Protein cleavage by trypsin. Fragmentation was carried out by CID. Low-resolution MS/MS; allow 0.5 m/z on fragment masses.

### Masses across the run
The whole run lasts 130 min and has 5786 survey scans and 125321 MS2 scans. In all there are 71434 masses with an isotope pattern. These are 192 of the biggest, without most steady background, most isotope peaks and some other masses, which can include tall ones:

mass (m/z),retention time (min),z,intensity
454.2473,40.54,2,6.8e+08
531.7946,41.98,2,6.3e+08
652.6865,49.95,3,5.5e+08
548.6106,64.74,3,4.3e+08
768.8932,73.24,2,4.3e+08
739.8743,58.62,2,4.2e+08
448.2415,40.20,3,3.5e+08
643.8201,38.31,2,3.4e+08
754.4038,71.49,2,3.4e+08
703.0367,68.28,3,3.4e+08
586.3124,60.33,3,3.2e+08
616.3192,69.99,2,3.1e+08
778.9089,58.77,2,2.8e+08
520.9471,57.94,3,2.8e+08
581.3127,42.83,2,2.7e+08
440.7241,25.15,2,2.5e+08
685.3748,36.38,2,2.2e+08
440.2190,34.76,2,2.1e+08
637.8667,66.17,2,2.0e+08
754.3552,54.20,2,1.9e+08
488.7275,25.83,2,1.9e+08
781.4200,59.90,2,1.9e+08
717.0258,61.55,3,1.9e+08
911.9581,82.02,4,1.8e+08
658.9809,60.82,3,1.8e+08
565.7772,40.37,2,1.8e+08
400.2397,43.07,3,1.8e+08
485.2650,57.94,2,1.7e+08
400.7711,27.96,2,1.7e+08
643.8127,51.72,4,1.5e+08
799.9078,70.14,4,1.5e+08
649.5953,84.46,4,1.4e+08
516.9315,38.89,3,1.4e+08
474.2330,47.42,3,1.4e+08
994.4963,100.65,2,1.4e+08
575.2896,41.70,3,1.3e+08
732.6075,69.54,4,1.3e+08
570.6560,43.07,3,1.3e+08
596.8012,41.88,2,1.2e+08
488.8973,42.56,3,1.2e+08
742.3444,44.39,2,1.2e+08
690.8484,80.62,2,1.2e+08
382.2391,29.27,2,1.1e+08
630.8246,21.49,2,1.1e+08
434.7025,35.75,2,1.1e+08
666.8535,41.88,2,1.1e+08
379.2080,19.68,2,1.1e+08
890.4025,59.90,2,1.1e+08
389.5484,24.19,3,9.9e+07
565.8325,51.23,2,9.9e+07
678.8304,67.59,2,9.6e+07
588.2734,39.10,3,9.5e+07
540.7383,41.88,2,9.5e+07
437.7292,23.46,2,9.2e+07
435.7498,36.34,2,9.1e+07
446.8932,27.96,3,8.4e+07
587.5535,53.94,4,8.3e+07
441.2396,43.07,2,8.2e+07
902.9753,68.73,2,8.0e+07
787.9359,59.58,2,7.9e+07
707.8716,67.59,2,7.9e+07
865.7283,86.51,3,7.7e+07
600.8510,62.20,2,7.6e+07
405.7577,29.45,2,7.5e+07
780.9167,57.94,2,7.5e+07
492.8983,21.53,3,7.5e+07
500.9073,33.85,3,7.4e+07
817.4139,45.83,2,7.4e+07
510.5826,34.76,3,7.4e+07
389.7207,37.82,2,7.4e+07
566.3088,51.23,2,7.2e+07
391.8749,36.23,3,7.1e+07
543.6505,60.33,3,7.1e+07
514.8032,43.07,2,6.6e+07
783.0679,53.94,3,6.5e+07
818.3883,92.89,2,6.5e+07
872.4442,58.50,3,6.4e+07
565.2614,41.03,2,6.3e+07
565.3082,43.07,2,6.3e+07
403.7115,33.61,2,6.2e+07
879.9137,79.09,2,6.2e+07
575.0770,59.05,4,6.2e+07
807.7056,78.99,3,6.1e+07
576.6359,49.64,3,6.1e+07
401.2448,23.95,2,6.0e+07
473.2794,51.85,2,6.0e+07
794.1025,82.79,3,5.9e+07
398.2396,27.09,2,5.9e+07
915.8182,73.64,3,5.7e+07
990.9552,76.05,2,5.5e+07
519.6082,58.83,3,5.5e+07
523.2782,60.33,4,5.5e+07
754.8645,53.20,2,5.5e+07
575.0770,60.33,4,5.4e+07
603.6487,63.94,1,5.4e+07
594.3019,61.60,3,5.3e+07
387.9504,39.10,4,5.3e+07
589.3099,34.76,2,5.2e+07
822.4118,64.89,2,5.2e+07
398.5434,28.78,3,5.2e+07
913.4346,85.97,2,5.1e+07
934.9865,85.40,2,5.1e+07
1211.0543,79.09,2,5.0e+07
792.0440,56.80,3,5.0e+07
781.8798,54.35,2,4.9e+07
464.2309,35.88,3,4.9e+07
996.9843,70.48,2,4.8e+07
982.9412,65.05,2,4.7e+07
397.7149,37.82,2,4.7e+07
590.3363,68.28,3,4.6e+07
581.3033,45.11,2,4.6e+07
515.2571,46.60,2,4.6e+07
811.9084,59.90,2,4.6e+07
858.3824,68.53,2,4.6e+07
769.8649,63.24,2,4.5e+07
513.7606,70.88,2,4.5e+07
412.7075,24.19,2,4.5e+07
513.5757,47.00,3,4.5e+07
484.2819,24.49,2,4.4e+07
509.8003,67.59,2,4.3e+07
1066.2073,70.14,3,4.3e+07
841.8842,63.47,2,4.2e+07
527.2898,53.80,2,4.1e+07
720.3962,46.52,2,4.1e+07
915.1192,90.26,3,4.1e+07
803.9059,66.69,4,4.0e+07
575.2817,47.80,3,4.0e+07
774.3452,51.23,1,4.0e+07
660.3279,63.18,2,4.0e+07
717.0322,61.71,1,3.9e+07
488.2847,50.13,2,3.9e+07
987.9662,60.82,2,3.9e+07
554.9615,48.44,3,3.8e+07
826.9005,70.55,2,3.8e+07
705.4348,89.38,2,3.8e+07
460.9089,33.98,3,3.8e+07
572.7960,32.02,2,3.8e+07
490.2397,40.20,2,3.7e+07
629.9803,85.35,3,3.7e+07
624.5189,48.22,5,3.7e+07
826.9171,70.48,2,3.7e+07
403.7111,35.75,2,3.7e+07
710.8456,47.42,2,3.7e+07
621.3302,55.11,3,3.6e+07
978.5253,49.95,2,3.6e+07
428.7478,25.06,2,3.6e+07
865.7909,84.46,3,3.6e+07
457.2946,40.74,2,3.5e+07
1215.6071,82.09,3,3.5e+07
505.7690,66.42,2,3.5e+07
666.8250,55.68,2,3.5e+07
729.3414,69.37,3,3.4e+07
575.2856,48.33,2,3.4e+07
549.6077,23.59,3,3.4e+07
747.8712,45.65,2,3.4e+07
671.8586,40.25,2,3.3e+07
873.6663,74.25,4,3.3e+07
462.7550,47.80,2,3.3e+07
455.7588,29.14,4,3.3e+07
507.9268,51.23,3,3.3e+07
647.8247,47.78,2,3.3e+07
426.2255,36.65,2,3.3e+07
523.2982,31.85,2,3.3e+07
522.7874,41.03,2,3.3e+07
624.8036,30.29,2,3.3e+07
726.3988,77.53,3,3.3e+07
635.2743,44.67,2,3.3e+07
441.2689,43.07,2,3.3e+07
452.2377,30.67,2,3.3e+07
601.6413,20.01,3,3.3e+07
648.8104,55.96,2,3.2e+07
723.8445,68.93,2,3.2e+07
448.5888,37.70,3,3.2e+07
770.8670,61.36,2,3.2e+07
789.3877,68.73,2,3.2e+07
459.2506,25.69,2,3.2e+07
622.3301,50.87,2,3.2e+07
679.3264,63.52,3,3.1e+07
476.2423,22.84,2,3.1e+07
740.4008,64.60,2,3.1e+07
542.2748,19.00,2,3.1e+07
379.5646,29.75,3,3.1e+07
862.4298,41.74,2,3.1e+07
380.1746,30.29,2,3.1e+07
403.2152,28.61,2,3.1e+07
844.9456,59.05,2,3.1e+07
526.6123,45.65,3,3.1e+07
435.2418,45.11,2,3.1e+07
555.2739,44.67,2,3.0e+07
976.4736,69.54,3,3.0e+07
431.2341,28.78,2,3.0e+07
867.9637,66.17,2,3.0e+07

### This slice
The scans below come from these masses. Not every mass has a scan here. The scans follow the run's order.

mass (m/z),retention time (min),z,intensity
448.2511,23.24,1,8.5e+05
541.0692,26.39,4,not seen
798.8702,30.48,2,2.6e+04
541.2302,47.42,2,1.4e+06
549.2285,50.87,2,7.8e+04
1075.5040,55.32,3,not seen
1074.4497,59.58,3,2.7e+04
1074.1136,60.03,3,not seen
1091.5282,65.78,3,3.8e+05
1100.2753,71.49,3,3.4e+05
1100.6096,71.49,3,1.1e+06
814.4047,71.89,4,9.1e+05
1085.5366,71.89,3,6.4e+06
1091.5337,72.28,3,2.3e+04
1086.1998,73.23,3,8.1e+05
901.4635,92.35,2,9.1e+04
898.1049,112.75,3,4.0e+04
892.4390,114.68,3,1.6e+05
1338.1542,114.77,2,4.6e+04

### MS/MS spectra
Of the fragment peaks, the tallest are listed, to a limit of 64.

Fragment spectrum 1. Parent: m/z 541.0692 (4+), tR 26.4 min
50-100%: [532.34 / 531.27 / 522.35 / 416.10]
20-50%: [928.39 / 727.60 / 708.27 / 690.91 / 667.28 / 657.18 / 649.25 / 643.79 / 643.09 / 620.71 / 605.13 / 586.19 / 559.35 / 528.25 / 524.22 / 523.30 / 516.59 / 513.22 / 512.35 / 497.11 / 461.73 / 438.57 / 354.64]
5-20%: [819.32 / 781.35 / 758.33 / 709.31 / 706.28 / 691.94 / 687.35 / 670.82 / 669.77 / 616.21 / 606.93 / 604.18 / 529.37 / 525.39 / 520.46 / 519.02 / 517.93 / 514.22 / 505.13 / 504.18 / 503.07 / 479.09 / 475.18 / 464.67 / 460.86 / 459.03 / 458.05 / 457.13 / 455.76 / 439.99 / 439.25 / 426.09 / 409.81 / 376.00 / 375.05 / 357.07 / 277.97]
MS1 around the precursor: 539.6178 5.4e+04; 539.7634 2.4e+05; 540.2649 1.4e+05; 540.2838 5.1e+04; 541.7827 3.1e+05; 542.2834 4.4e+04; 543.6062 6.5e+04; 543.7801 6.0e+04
Ions assigned: 439.99 is b9²⁺, 522.35 is y5-H2O, 559.35 is b12²⁺, 606.93 is y13²⁺, 643.79 is b14²⁺, 690.91 is y15²⁺, 708.27 is y7, 709.31 is y7 iso1, 727.60 is b16²⁺, 781.35 is b8
Candidates, best first:
1. DVKKPAAAPAPAPAPAPAPAKPK [0.98]

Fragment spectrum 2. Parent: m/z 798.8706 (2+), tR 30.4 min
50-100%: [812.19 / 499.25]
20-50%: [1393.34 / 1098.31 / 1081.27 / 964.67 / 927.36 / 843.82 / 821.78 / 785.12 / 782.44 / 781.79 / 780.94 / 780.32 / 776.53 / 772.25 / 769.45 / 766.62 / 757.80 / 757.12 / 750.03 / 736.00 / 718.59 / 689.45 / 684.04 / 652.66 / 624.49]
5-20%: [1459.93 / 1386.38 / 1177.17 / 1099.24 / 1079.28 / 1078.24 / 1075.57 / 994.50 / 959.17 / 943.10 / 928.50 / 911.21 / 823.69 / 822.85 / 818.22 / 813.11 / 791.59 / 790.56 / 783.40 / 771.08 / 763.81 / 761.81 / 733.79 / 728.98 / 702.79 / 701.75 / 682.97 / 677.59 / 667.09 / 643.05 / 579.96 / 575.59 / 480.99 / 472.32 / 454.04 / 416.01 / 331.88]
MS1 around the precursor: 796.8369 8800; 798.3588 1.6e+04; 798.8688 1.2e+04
Ions assigned: 454.04 is b4, 499.25 is y5, 785.12 is b7, 812.19 is y8, 813.11 is y8 iso1, 927.36 is y9, 928.50 is y9 iso1, 1081.27 is b10-NH3, 1098.31 is b10, 1099.24 is b10 iso1
Candidates, best first:
1. HSQTTDDPLCPPGTK [0.50]
2. another sequence or form [0.50]

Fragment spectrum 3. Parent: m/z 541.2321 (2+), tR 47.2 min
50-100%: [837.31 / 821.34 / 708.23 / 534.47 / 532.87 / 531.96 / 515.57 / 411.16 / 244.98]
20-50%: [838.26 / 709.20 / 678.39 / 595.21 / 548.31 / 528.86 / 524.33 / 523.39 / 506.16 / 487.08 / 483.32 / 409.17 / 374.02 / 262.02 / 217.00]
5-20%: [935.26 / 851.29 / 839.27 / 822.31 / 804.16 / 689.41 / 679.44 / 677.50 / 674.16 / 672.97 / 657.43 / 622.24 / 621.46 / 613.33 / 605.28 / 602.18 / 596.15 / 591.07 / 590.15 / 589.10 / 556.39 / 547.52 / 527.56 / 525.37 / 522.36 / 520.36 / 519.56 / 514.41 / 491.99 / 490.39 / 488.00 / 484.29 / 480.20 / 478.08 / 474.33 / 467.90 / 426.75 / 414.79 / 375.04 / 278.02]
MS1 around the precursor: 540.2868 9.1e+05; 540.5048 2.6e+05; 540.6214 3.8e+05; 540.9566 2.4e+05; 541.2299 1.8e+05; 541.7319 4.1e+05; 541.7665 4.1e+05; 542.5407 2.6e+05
Ions assigned: 217.00 is a2, 244.98 is b2, 278.02 is y2, 374.02 is b3, 375.04 is b3 iso1, 409.17 is y3, 480.20 is y4, 487.08 is b4, 531.96 is precursor-H2O²⁺, 595.21 is y5, 596.15 is y5 iso1, 602.18 is b5, 708.23 is y6, 709.20 is y6 iso1, 804.16 is b7, 837.31 is y7, 838.26 is y7 iso1, 935.26 is b8
Candidates, best first:
1. N(+0.98)EELDAMMK [0.95]

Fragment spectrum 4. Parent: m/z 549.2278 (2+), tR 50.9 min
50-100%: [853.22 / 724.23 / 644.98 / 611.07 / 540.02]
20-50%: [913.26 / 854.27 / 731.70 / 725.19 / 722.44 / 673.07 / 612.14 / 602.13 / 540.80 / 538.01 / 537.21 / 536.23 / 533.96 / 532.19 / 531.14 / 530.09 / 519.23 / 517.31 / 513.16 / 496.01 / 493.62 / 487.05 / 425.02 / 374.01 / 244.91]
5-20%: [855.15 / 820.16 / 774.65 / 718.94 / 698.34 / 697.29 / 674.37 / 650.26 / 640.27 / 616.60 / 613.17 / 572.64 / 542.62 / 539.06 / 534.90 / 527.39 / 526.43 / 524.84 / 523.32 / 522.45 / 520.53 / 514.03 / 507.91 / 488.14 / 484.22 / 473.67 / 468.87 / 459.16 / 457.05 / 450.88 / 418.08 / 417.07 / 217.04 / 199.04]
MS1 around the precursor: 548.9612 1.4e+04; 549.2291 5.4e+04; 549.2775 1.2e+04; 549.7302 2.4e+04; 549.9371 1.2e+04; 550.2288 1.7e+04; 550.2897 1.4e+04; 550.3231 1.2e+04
Compared with scan 3, this peptide measures about 15.99 Da heavier. Shared peaks include that scan's b2, b3, b4 and b5. Moved by the same mass: that scan's b7 to 820.16, y3 to 425.02, y4 to 496.01, y5 to 611.07, y6 to 724.23.
Ions assigned: 217.04 is a2, 244.91 is b2, 374.01 is b3, 425.02 is y3, 487.05 is b4, 488.14 is b4 iso1, 496.01 is y4, 540.02 is precursor-H2O²⁺, 602.13 is b5, 611.07 is y5, 612.14 is y5 iso1, 673.07 is b6, 724.23 is y6, 725.19 is y6 iso1, 820.16 is b7, 853.22 is y7, 854.27 is y7 iso1
Candidates, best first:
1. N(+0.98)EELDAM(+15.99)MK [0.65]
2. N(+0.98)EELDAMM(+15.99)K [0.35]
Positional isomers that this scan does not fully resolve.

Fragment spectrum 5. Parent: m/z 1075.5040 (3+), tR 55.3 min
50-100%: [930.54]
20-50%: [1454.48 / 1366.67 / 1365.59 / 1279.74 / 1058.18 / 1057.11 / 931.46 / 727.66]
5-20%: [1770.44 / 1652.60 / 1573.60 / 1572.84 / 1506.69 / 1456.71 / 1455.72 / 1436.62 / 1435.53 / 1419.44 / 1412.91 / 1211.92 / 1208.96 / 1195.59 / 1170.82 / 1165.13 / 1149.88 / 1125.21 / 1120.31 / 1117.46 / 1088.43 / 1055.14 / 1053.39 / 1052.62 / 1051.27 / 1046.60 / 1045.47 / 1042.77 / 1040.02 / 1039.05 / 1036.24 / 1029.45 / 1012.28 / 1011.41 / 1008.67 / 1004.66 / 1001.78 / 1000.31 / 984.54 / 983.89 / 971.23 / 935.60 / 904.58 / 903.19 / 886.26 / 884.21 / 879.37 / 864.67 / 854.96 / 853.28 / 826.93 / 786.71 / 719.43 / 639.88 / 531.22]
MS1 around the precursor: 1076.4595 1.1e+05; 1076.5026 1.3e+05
Ions assigned: 727.66 is y15²⁺, 786.71 is b13²⁺, 826.93 is y17²⁺, 879.37 is b7, 886.26 is b15²⁺ or y18-H2O²⁺, 1011.41 is b18²⁺, 1088.43 is y11, 1120.31 is b9, 1279.74 is y25²⁺, 1435.53 is b12, 1436.62 is b12 iso1, 1454.48 is y15, 1652.60 is y17 or b14-NH3
Candidates, best first:
1. (+42.01)-MEINHPDQLSVEHPTPPGDSSSLNQNGPGK [0.90]

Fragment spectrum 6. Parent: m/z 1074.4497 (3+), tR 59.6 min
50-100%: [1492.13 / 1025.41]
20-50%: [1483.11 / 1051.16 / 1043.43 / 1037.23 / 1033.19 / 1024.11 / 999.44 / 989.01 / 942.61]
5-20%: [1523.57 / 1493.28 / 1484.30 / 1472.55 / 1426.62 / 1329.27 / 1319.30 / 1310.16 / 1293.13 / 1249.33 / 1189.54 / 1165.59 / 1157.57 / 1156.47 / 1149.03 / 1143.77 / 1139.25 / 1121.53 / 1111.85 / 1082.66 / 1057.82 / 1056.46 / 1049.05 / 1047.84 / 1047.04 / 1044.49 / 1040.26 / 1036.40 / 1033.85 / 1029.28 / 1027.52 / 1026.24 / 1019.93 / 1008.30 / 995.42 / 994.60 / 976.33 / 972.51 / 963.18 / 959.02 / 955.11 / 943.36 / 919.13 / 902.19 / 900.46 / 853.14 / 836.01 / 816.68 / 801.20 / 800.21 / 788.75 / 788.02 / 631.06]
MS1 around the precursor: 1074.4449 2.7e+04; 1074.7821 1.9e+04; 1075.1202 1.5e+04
Ions assigned: 902.19 is b22²⁺, 942.61 is b23-H2O²⁺, 1024.11 is b24-H2O²⁺, 1033.19 is b24²⁺, 1156.47 is y10, 1157.57 is y10 iso1
Candidates, best first:
1. FPSGNQGGAGPSQGSGGGTGGSVYTEDNDDDLYG picked at isotope +1 [0.40]
2. FPSGNQGGAGPSQGSGGGTGGSVYTEDN(+0.98)DDDLYG [0.05]
3. another sequence or form [0.55]
A deamidated peptide is hard to tell from a heavier isotope of the unmodified one.

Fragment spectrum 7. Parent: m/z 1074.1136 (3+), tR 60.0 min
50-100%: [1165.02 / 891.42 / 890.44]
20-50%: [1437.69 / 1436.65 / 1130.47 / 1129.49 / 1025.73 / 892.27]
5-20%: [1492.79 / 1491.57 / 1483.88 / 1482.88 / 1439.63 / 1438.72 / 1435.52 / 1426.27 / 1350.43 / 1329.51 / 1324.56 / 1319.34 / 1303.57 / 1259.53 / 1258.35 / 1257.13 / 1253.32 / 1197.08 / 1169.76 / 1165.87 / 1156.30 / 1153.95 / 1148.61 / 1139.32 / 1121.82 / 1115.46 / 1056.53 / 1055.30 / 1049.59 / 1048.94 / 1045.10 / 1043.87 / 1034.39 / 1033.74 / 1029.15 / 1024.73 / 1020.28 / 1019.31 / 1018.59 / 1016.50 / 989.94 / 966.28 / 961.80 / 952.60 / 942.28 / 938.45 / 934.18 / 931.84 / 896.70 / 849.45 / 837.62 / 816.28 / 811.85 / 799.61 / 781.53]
Ions assigned: 816.28 is b9, 849.45 is b21-H2O²⁺, 1055.30 is y9, 1139.32 is y10-NH3 or b26-H2O²⁺, 1156.30 is y10, 1319.34 is y11, 1329.51 is b15, 1491.57 is b32²⁺
Candidates, best first:
1. FPSGNQGGAGPSQGSGGGTGGSVYTEDNDDDLYG [0.60]
2. another sequence or form [0.40]

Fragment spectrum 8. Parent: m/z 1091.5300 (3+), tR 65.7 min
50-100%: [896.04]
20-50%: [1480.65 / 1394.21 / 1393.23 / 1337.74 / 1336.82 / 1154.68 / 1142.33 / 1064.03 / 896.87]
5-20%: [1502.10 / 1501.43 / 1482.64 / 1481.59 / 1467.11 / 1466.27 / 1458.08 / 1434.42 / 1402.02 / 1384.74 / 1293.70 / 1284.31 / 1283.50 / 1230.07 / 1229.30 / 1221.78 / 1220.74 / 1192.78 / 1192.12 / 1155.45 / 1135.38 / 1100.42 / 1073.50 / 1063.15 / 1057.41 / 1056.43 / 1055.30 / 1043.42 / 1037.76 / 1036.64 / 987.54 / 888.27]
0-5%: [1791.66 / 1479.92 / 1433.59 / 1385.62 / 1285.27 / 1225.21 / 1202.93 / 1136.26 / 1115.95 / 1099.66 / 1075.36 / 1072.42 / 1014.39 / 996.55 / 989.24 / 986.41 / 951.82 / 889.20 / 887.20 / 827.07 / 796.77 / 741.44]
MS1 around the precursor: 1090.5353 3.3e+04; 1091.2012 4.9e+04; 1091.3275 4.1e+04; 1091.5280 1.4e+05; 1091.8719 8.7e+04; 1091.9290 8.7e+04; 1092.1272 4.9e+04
Ions assigned: 741.44 is b15²⁺, 896.04 is y16²⁺, 986.41 is b10, 1037.76 is y19²⁺, 1099.66 is b11, 1220.74 is y23-H2O²⁺, 1230.07 is y23²⁺, 1293.70 is y24²⁺, 1336.82 is y25²⁺, 1501.43 is y28²⁺
Candidates, best first:
1. AAQSQLSQGDLVVAIDGVN(+0.98)TDTM(+15.99)THLEAQNK picked at isotope +1 [0.70]
2. AAQSQLSQGDLVVAIDGVNTDTM(+15.99)THLEAQ(+0.98)N(+0.98)K [0.05]
3. another sequence or form [0.25]

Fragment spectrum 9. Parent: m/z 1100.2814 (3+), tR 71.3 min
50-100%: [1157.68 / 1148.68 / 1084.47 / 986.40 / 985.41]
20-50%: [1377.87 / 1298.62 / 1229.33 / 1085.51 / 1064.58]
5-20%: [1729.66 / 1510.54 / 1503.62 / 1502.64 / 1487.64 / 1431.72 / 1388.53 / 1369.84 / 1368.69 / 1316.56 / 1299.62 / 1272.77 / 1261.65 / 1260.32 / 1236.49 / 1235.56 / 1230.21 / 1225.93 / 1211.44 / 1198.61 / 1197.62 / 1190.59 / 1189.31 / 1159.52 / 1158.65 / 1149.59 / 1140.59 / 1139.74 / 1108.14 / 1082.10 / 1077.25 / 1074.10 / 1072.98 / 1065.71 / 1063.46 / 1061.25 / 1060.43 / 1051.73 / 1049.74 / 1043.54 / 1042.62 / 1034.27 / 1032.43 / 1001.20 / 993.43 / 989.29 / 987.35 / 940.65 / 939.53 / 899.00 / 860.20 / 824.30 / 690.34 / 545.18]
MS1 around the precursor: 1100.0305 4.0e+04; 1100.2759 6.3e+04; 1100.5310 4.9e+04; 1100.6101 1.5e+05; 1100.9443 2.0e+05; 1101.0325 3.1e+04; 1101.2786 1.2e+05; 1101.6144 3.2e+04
Ions assigned: 545.18 is y5, 824.30 is b9-H2O, 899.00 is y17²⁺, 939.53 is b10, 985.41 is y9, 986.40 is y9 iso1, 1001.20 is b21²⁺, 1032.43 is y20²⁺, 1042.62 is b22-H2O²⁺, 1051.73 is b22²⁺, 1084.47 is y10, 1085.51 is y10 iso1, 1108.14 is b23²⁺, 1148.68 is b24-H2O²⁺, 1157.68 is b24²⁺, 1197.62 is y11, 1198.61 is y11 iso1, 1229.33 is y24²⁺, 1235.56 is b13, 1272.77 is y25²⁺, 1298.62 is y12, 1299.62 is y12 iso1, 1368.69 is b28-H2O²⁺, 1377.87 is b28²⁺, 1431.72 is b15, 1502.64 is b16, 1503.62 is b16 iso1
Candidates, best first:
1. SVPAVTSLSPPKAPVAPSNEATIVPTEIPTSLK [0.90]

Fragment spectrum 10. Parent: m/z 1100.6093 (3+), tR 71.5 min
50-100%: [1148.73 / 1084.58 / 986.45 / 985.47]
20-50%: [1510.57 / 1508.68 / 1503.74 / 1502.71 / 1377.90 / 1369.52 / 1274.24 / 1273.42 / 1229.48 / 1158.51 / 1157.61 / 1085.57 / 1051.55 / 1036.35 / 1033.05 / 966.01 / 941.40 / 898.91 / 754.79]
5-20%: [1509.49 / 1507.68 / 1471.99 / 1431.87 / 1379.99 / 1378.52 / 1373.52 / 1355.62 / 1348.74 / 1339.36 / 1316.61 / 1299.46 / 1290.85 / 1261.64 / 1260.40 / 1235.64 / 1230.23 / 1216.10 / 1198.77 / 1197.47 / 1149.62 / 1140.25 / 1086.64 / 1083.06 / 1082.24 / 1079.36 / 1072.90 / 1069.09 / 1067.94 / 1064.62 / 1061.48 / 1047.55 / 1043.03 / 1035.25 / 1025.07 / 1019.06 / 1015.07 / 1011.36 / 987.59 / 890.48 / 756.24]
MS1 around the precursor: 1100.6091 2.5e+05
Ions assigned: 898.91 is y17²⁺, 985.47 is y9, 986.45 is y9 iso1, 1036.35 is b11, 1051.55 is b22²⁺, 1067.94 is y21²⁺, 1084.58 is y10, 1085.57 is y10 iso1, 1148.73 is b24-H2O²⁺, 1157.61 is b24²⁺, 1197.47 is y11, 1229.48 is y24²⁺, 1235.64 is b13, 1377.90 is b28²⁺, 1431.87 is b15, 1502.71 is b16, 1503.74 is b16 iso1
Candidates, best first:
1. SVPAVTSLSPPKAPVAPSNEATIVPTEIPTSLK picked at isotope +1 [0.80]
2. another sequence or form [0.20]

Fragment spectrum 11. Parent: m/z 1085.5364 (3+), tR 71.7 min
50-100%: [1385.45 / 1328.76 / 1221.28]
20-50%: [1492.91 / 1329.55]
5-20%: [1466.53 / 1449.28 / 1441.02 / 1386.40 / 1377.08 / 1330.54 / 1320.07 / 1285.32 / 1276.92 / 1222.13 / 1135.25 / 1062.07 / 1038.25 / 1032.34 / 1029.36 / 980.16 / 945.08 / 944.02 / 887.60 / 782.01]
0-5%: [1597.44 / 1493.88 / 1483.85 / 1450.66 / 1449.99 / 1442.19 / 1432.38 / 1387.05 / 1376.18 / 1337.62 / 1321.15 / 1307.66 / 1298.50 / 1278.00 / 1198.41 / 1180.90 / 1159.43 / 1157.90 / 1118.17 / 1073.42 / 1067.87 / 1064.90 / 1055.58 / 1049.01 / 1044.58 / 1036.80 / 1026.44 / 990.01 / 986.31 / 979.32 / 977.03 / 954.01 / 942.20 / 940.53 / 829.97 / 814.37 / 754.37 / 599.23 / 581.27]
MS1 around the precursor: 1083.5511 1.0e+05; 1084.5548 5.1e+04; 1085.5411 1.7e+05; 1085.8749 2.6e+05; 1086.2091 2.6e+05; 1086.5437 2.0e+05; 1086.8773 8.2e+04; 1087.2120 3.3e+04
Ions assigned: 581.27 is b6-H2O, 599.23 is b6, 814.37 is b8, 829.97 is y15²⁺, 887.60 is y16²⁺, 940.53 is y8, 944.02 is y17²⁺, 986.31 is b10, 1029.36 is y19²⁺, 1038.25 is y29³⁺, 1062.07 is y30³⁺, 1135.25 is y21²⁺, 1221.28 is y23²⁺, 1285.32 is y24²⁺, 1320.07 is y25-H2O²⁺ or y25-NH3²⁺, 1328.76 is y25²⁺, 1385.45 is y26²⁺, 1449.28 is y27²⁺, 1492.91 is y28²⁺
Candidates, best first:
1. AAQSQLSQGDLVVAIDGVNTDTMTHLEAQNK [0.90]

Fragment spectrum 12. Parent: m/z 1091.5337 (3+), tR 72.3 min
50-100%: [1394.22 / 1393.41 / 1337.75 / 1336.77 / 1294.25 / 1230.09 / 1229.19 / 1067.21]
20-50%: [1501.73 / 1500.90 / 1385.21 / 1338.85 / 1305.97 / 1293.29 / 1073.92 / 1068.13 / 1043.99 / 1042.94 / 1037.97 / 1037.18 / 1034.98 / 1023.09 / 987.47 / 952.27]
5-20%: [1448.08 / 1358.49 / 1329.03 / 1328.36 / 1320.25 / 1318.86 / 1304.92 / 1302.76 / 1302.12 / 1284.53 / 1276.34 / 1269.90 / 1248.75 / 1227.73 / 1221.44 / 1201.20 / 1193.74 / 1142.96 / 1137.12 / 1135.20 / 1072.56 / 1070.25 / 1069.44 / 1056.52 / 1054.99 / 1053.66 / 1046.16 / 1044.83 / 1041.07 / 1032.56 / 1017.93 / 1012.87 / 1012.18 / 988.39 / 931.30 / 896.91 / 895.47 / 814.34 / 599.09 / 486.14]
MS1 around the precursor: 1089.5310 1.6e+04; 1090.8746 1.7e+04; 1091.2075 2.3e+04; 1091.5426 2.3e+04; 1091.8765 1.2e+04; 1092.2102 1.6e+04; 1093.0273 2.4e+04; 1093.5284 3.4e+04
Ions assigned: 486.14 is b5, 895.47 is y16²⁺, 952.27 is y17²⁺, 987.47 is b10 or y18²⁺, 1037.18 is y19²⁺, 1042.94 is b21²⁺, 1043.99 is y29³⁺, 1069.44 is y9-H2O, 1070.25 is y9-H2O iso1, 1072.56 is a11, 1142.96 is y21²⁺, 1229.19 is y23²⁺, 1393.41 is y26²⁺
Candidates, best first:
1. AAQSQLSQ(+0.98)GDLVVAIDGVNTDTM(+15.99)THLEAQNK picked at isotope +1 [0.45]
2. AAQSQLSQGDLVVAIDGVN(+0.98)TDTM(+15.99)THLEAQNK picked at isotope +1 [0.15]
3. AAQ(+0.98)SQ(+0.98)LSQGDLVVAIDGVNTDTM(+15.99)THLEAQNK [0.05]
4. another sequence or form [0.35]

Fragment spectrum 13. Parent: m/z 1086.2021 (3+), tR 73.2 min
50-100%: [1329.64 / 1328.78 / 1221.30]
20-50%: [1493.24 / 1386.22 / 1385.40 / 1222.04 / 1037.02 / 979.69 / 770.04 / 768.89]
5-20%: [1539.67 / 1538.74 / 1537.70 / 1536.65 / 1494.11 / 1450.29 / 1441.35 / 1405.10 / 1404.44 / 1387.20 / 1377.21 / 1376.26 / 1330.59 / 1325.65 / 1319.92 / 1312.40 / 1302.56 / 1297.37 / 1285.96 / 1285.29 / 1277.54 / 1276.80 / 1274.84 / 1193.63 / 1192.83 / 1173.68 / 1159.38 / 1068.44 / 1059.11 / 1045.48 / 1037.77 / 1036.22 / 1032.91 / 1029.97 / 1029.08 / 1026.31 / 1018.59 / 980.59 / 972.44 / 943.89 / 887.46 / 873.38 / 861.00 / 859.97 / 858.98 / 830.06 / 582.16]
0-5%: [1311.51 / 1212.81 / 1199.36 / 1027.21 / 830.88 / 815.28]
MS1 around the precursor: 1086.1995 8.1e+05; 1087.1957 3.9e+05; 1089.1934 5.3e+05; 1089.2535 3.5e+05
Ions assigned: 815.28 is b8, 830.06 is y15²⁺, 887.46 is y16²⁺, 943.89 is y17²⁺, 979.69 is y18²⁺, 1029.08 is y19²⁺, 1192.83 is y22²⁺, 1221.30 is y23²⁺, 1277.54 is b25²⁺, 1285.29 is y24²⁺, 1328.78 is y25²⁺, 1385.40 is y26²⁺, 1493.24 is y28²⁺
Candidates, best first:
1. AAQSQ(+0.98)LSQGDLVVAIDGVNTDTMTHLEAQNK picked at isotope +1 [0.90]

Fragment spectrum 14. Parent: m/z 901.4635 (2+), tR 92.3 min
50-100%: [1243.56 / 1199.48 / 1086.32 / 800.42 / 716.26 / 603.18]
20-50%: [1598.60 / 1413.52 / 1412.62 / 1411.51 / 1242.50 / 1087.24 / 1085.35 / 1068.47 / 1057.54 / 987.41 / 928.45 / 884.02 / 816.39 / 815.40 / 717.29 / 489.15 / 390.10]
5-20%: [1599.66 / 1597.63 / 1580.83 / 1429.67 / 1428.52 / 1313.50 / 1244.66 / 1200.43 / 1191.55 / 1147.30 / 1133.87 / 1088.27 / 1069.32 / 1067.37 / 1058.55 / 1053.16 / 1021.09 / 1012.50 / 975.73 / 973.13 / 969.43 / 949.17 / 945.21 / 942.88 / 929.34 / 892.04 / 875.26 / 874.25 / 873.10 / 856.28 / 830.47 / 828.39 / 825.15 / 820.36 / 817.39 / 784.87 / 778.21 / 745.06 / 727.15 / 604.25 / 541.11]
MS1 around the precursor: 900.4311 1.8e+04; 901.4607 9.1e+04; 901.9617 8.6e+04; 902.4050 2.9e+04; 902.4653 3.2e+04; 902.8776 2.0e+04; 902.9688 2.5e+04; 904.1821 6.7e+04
Ions assigned: 390.10 is y3, 489.15 is y4, 541.11 is b6-H2O, 603.18 is y5, 604.25 is y5 iso1, 716.26 is y6, 717.29 is y6 iso1, 727.15 is b7-H2O, 745.06 is b7, 815.40 is y7, 816.39 is y7 iso1, 856.28 is b8-H2O, 873.10 is y15²⁺, 874.25 is b8, 875.26 is b8 iso1, 928.45 is y8, 929.34 is y8 iso1, 987.41 is b9, 1057.54 is y9, 1058.55 is y9 iso1, 1068.47 is b10-H2O, 1069.32 is b10-H2O iso1, 1086.32 is b10, 1087.24 is b10 iso1, 1199.48 is b11, 1200.43 is b11 iso1, 1243.56 is y10, 1244.66 is y10 iso1, 1313.50 is b12, 1412.62 is b13, 1413.52 is b13 iso1, 1429.67 is y12, 1598.60 is b14, 1599.66 is b14 iso1
Candidates, best first:
1. GLSDGEWQ(+0.98)LVLNVWGK [0.99]

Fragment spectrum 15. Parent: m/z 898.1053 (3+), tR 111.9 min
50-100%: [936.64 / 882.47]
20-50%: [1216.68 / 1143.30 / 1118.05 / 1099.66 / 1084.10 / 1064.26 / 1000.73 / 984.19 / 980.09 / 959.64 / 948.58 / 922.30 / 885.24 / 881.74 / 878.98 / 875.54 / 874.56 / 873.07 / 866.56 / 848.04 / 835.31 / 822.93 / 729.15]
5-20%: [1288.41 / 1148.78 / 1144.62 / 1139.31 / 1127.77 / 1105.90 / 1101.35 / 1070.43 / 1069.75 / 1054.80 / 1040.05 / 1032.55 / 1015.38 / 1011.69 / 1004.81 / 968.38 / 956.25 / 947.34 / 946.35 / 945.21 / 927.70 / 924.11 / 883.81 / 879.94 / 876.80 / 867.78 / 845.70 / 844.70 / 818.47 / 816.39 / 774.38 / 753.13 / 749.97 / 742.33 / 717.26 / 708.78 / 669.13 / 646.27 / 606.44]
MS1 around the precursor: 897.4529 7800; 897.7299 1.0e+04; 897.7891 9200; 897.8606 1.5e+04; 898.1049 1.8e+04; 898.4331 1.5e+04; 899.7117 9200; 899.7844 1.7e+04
Ions assigned: nothing assigned
Candidates, best first: unassigned

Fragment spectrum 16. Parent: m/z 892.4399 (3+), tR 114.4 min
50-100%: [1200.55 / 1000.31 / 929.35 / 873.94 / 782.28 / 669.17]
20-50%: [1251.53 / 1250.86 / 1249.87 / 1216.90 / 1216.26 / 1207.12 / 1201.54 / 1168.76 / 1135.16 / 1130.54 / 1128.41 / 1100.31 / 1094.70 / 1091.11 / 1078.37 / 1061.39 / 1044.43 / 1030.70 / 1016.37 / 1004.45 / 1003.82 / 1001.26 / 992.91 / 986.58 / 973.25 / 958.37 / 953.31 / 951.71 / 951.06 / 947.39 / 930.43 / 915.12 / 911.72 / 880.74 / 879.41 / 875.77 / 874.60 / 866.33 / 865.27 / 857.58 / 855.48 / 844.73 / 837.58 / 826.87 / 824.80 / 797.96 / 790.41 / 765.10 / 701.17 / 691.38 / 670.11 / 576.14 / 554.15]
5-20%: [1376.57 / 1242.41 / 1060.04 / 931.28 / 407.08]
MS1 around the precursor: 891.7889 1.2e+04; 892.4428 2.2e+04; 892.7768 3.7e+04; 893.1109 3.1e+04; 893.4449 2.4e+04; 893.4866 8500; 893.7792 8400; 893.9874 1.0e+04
Ions assigned: 407.08 is y3, 554.15 is y4, 576.14 is b5, 669.17 is y5, 670.11 is y5 iso1, 701.17 is b14²⁺, 782.28 is y6, 873.94 is b17²⁺, 929.35 is y7, 930.43 is y7 iso1, 947.39 is b18²⁺, 973.25 is b9, 992.91 is y18²⁺, 1000.31 is y8, 1001.26 is y8 iso1, 1004.45 is b19²⁺, 1044.43 is b10, 1061.39 is b20²⁺, 1091.11 is y20-H2O²⁺, 1100.31 is y20²⁺, 1128.41 is y9, 1135.16 is b21²⁺, 1200.55 is b22²⁺ or b12, 1207.12 is y22-H2O²⁺, 1216.26 is y22²⁺, 1251.53 is b23²⁺, 1376.57 is y11
Candidates, best first:
1. IMTMVDPNAAGVVTFQAFIDFMTR [0.99]

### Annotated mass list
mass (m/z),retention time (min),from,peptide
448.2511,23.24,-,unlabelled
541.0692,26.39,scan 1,DVKKPAAAPAPAPAPAPAPAKPK
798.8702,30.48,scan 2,HSQTTDDPLCPPGTK (uncertain)
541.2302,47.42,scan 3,N(+0.98)EELDAMMK
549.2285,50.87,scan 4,N(+0.98)EELDAM(+15.99)MK (site uncertain)
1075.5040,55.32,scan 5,(+42.01)-MEINHPDQLSVEHPTPPGDSSSLNQNGPGK
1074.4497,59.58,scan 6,FPSGNQGGAGPSQGSGGGTGGSVYTEDNDDDLYG picked at isotope +1 (only a guess)
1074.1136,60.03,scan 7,FPSGNQGGAGPSQGSGGGTGGSVYTEDNDDDLYG (uncertain)
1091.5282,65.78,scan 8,AAQSQLSQGDLVVAIDGVN(+0.98)TDTM(+15.99)THLEAQNK picked at isotope +1 (uncertain)
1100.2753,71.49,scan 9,SVPAVTSLSPPKAPVAPSNEATIVPTEIPTSLK
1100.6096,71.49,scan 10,SVPAVTSLSPPKAPVAPSNEATIVPTEIPTSLK picked at isotope +1 (uncertain)
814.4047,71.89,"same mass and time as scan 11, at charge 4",AAQSQLSQGDLVVAIDGVNTDTMTHLEAQNK
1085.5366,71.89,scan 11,AAQSQLSQGDLVVAIDGVNTDTMTHLEAQNK
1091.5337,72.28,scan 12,AAQSQLSQ(+0.98)GDLVVAIDGVNTDTM(+15.99)THLEAQNK picked at isotope +1 (only a guess)
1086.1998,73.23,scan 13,AAQSQ(+0.98)LSQGDLVVAIDGVNTDTMTHLEAQNK picked at isotope +1
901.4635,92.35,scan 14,GLSDGEWQ(+0.98)LVLNVWGK
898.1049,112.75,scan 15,unlabelled
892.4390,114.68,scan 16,IMTMVDPNAAGVVTFQAFIDFMTR
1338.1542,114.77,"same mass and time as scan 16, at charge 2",IMTMVDPNAAGVVTFQAFIDFMTR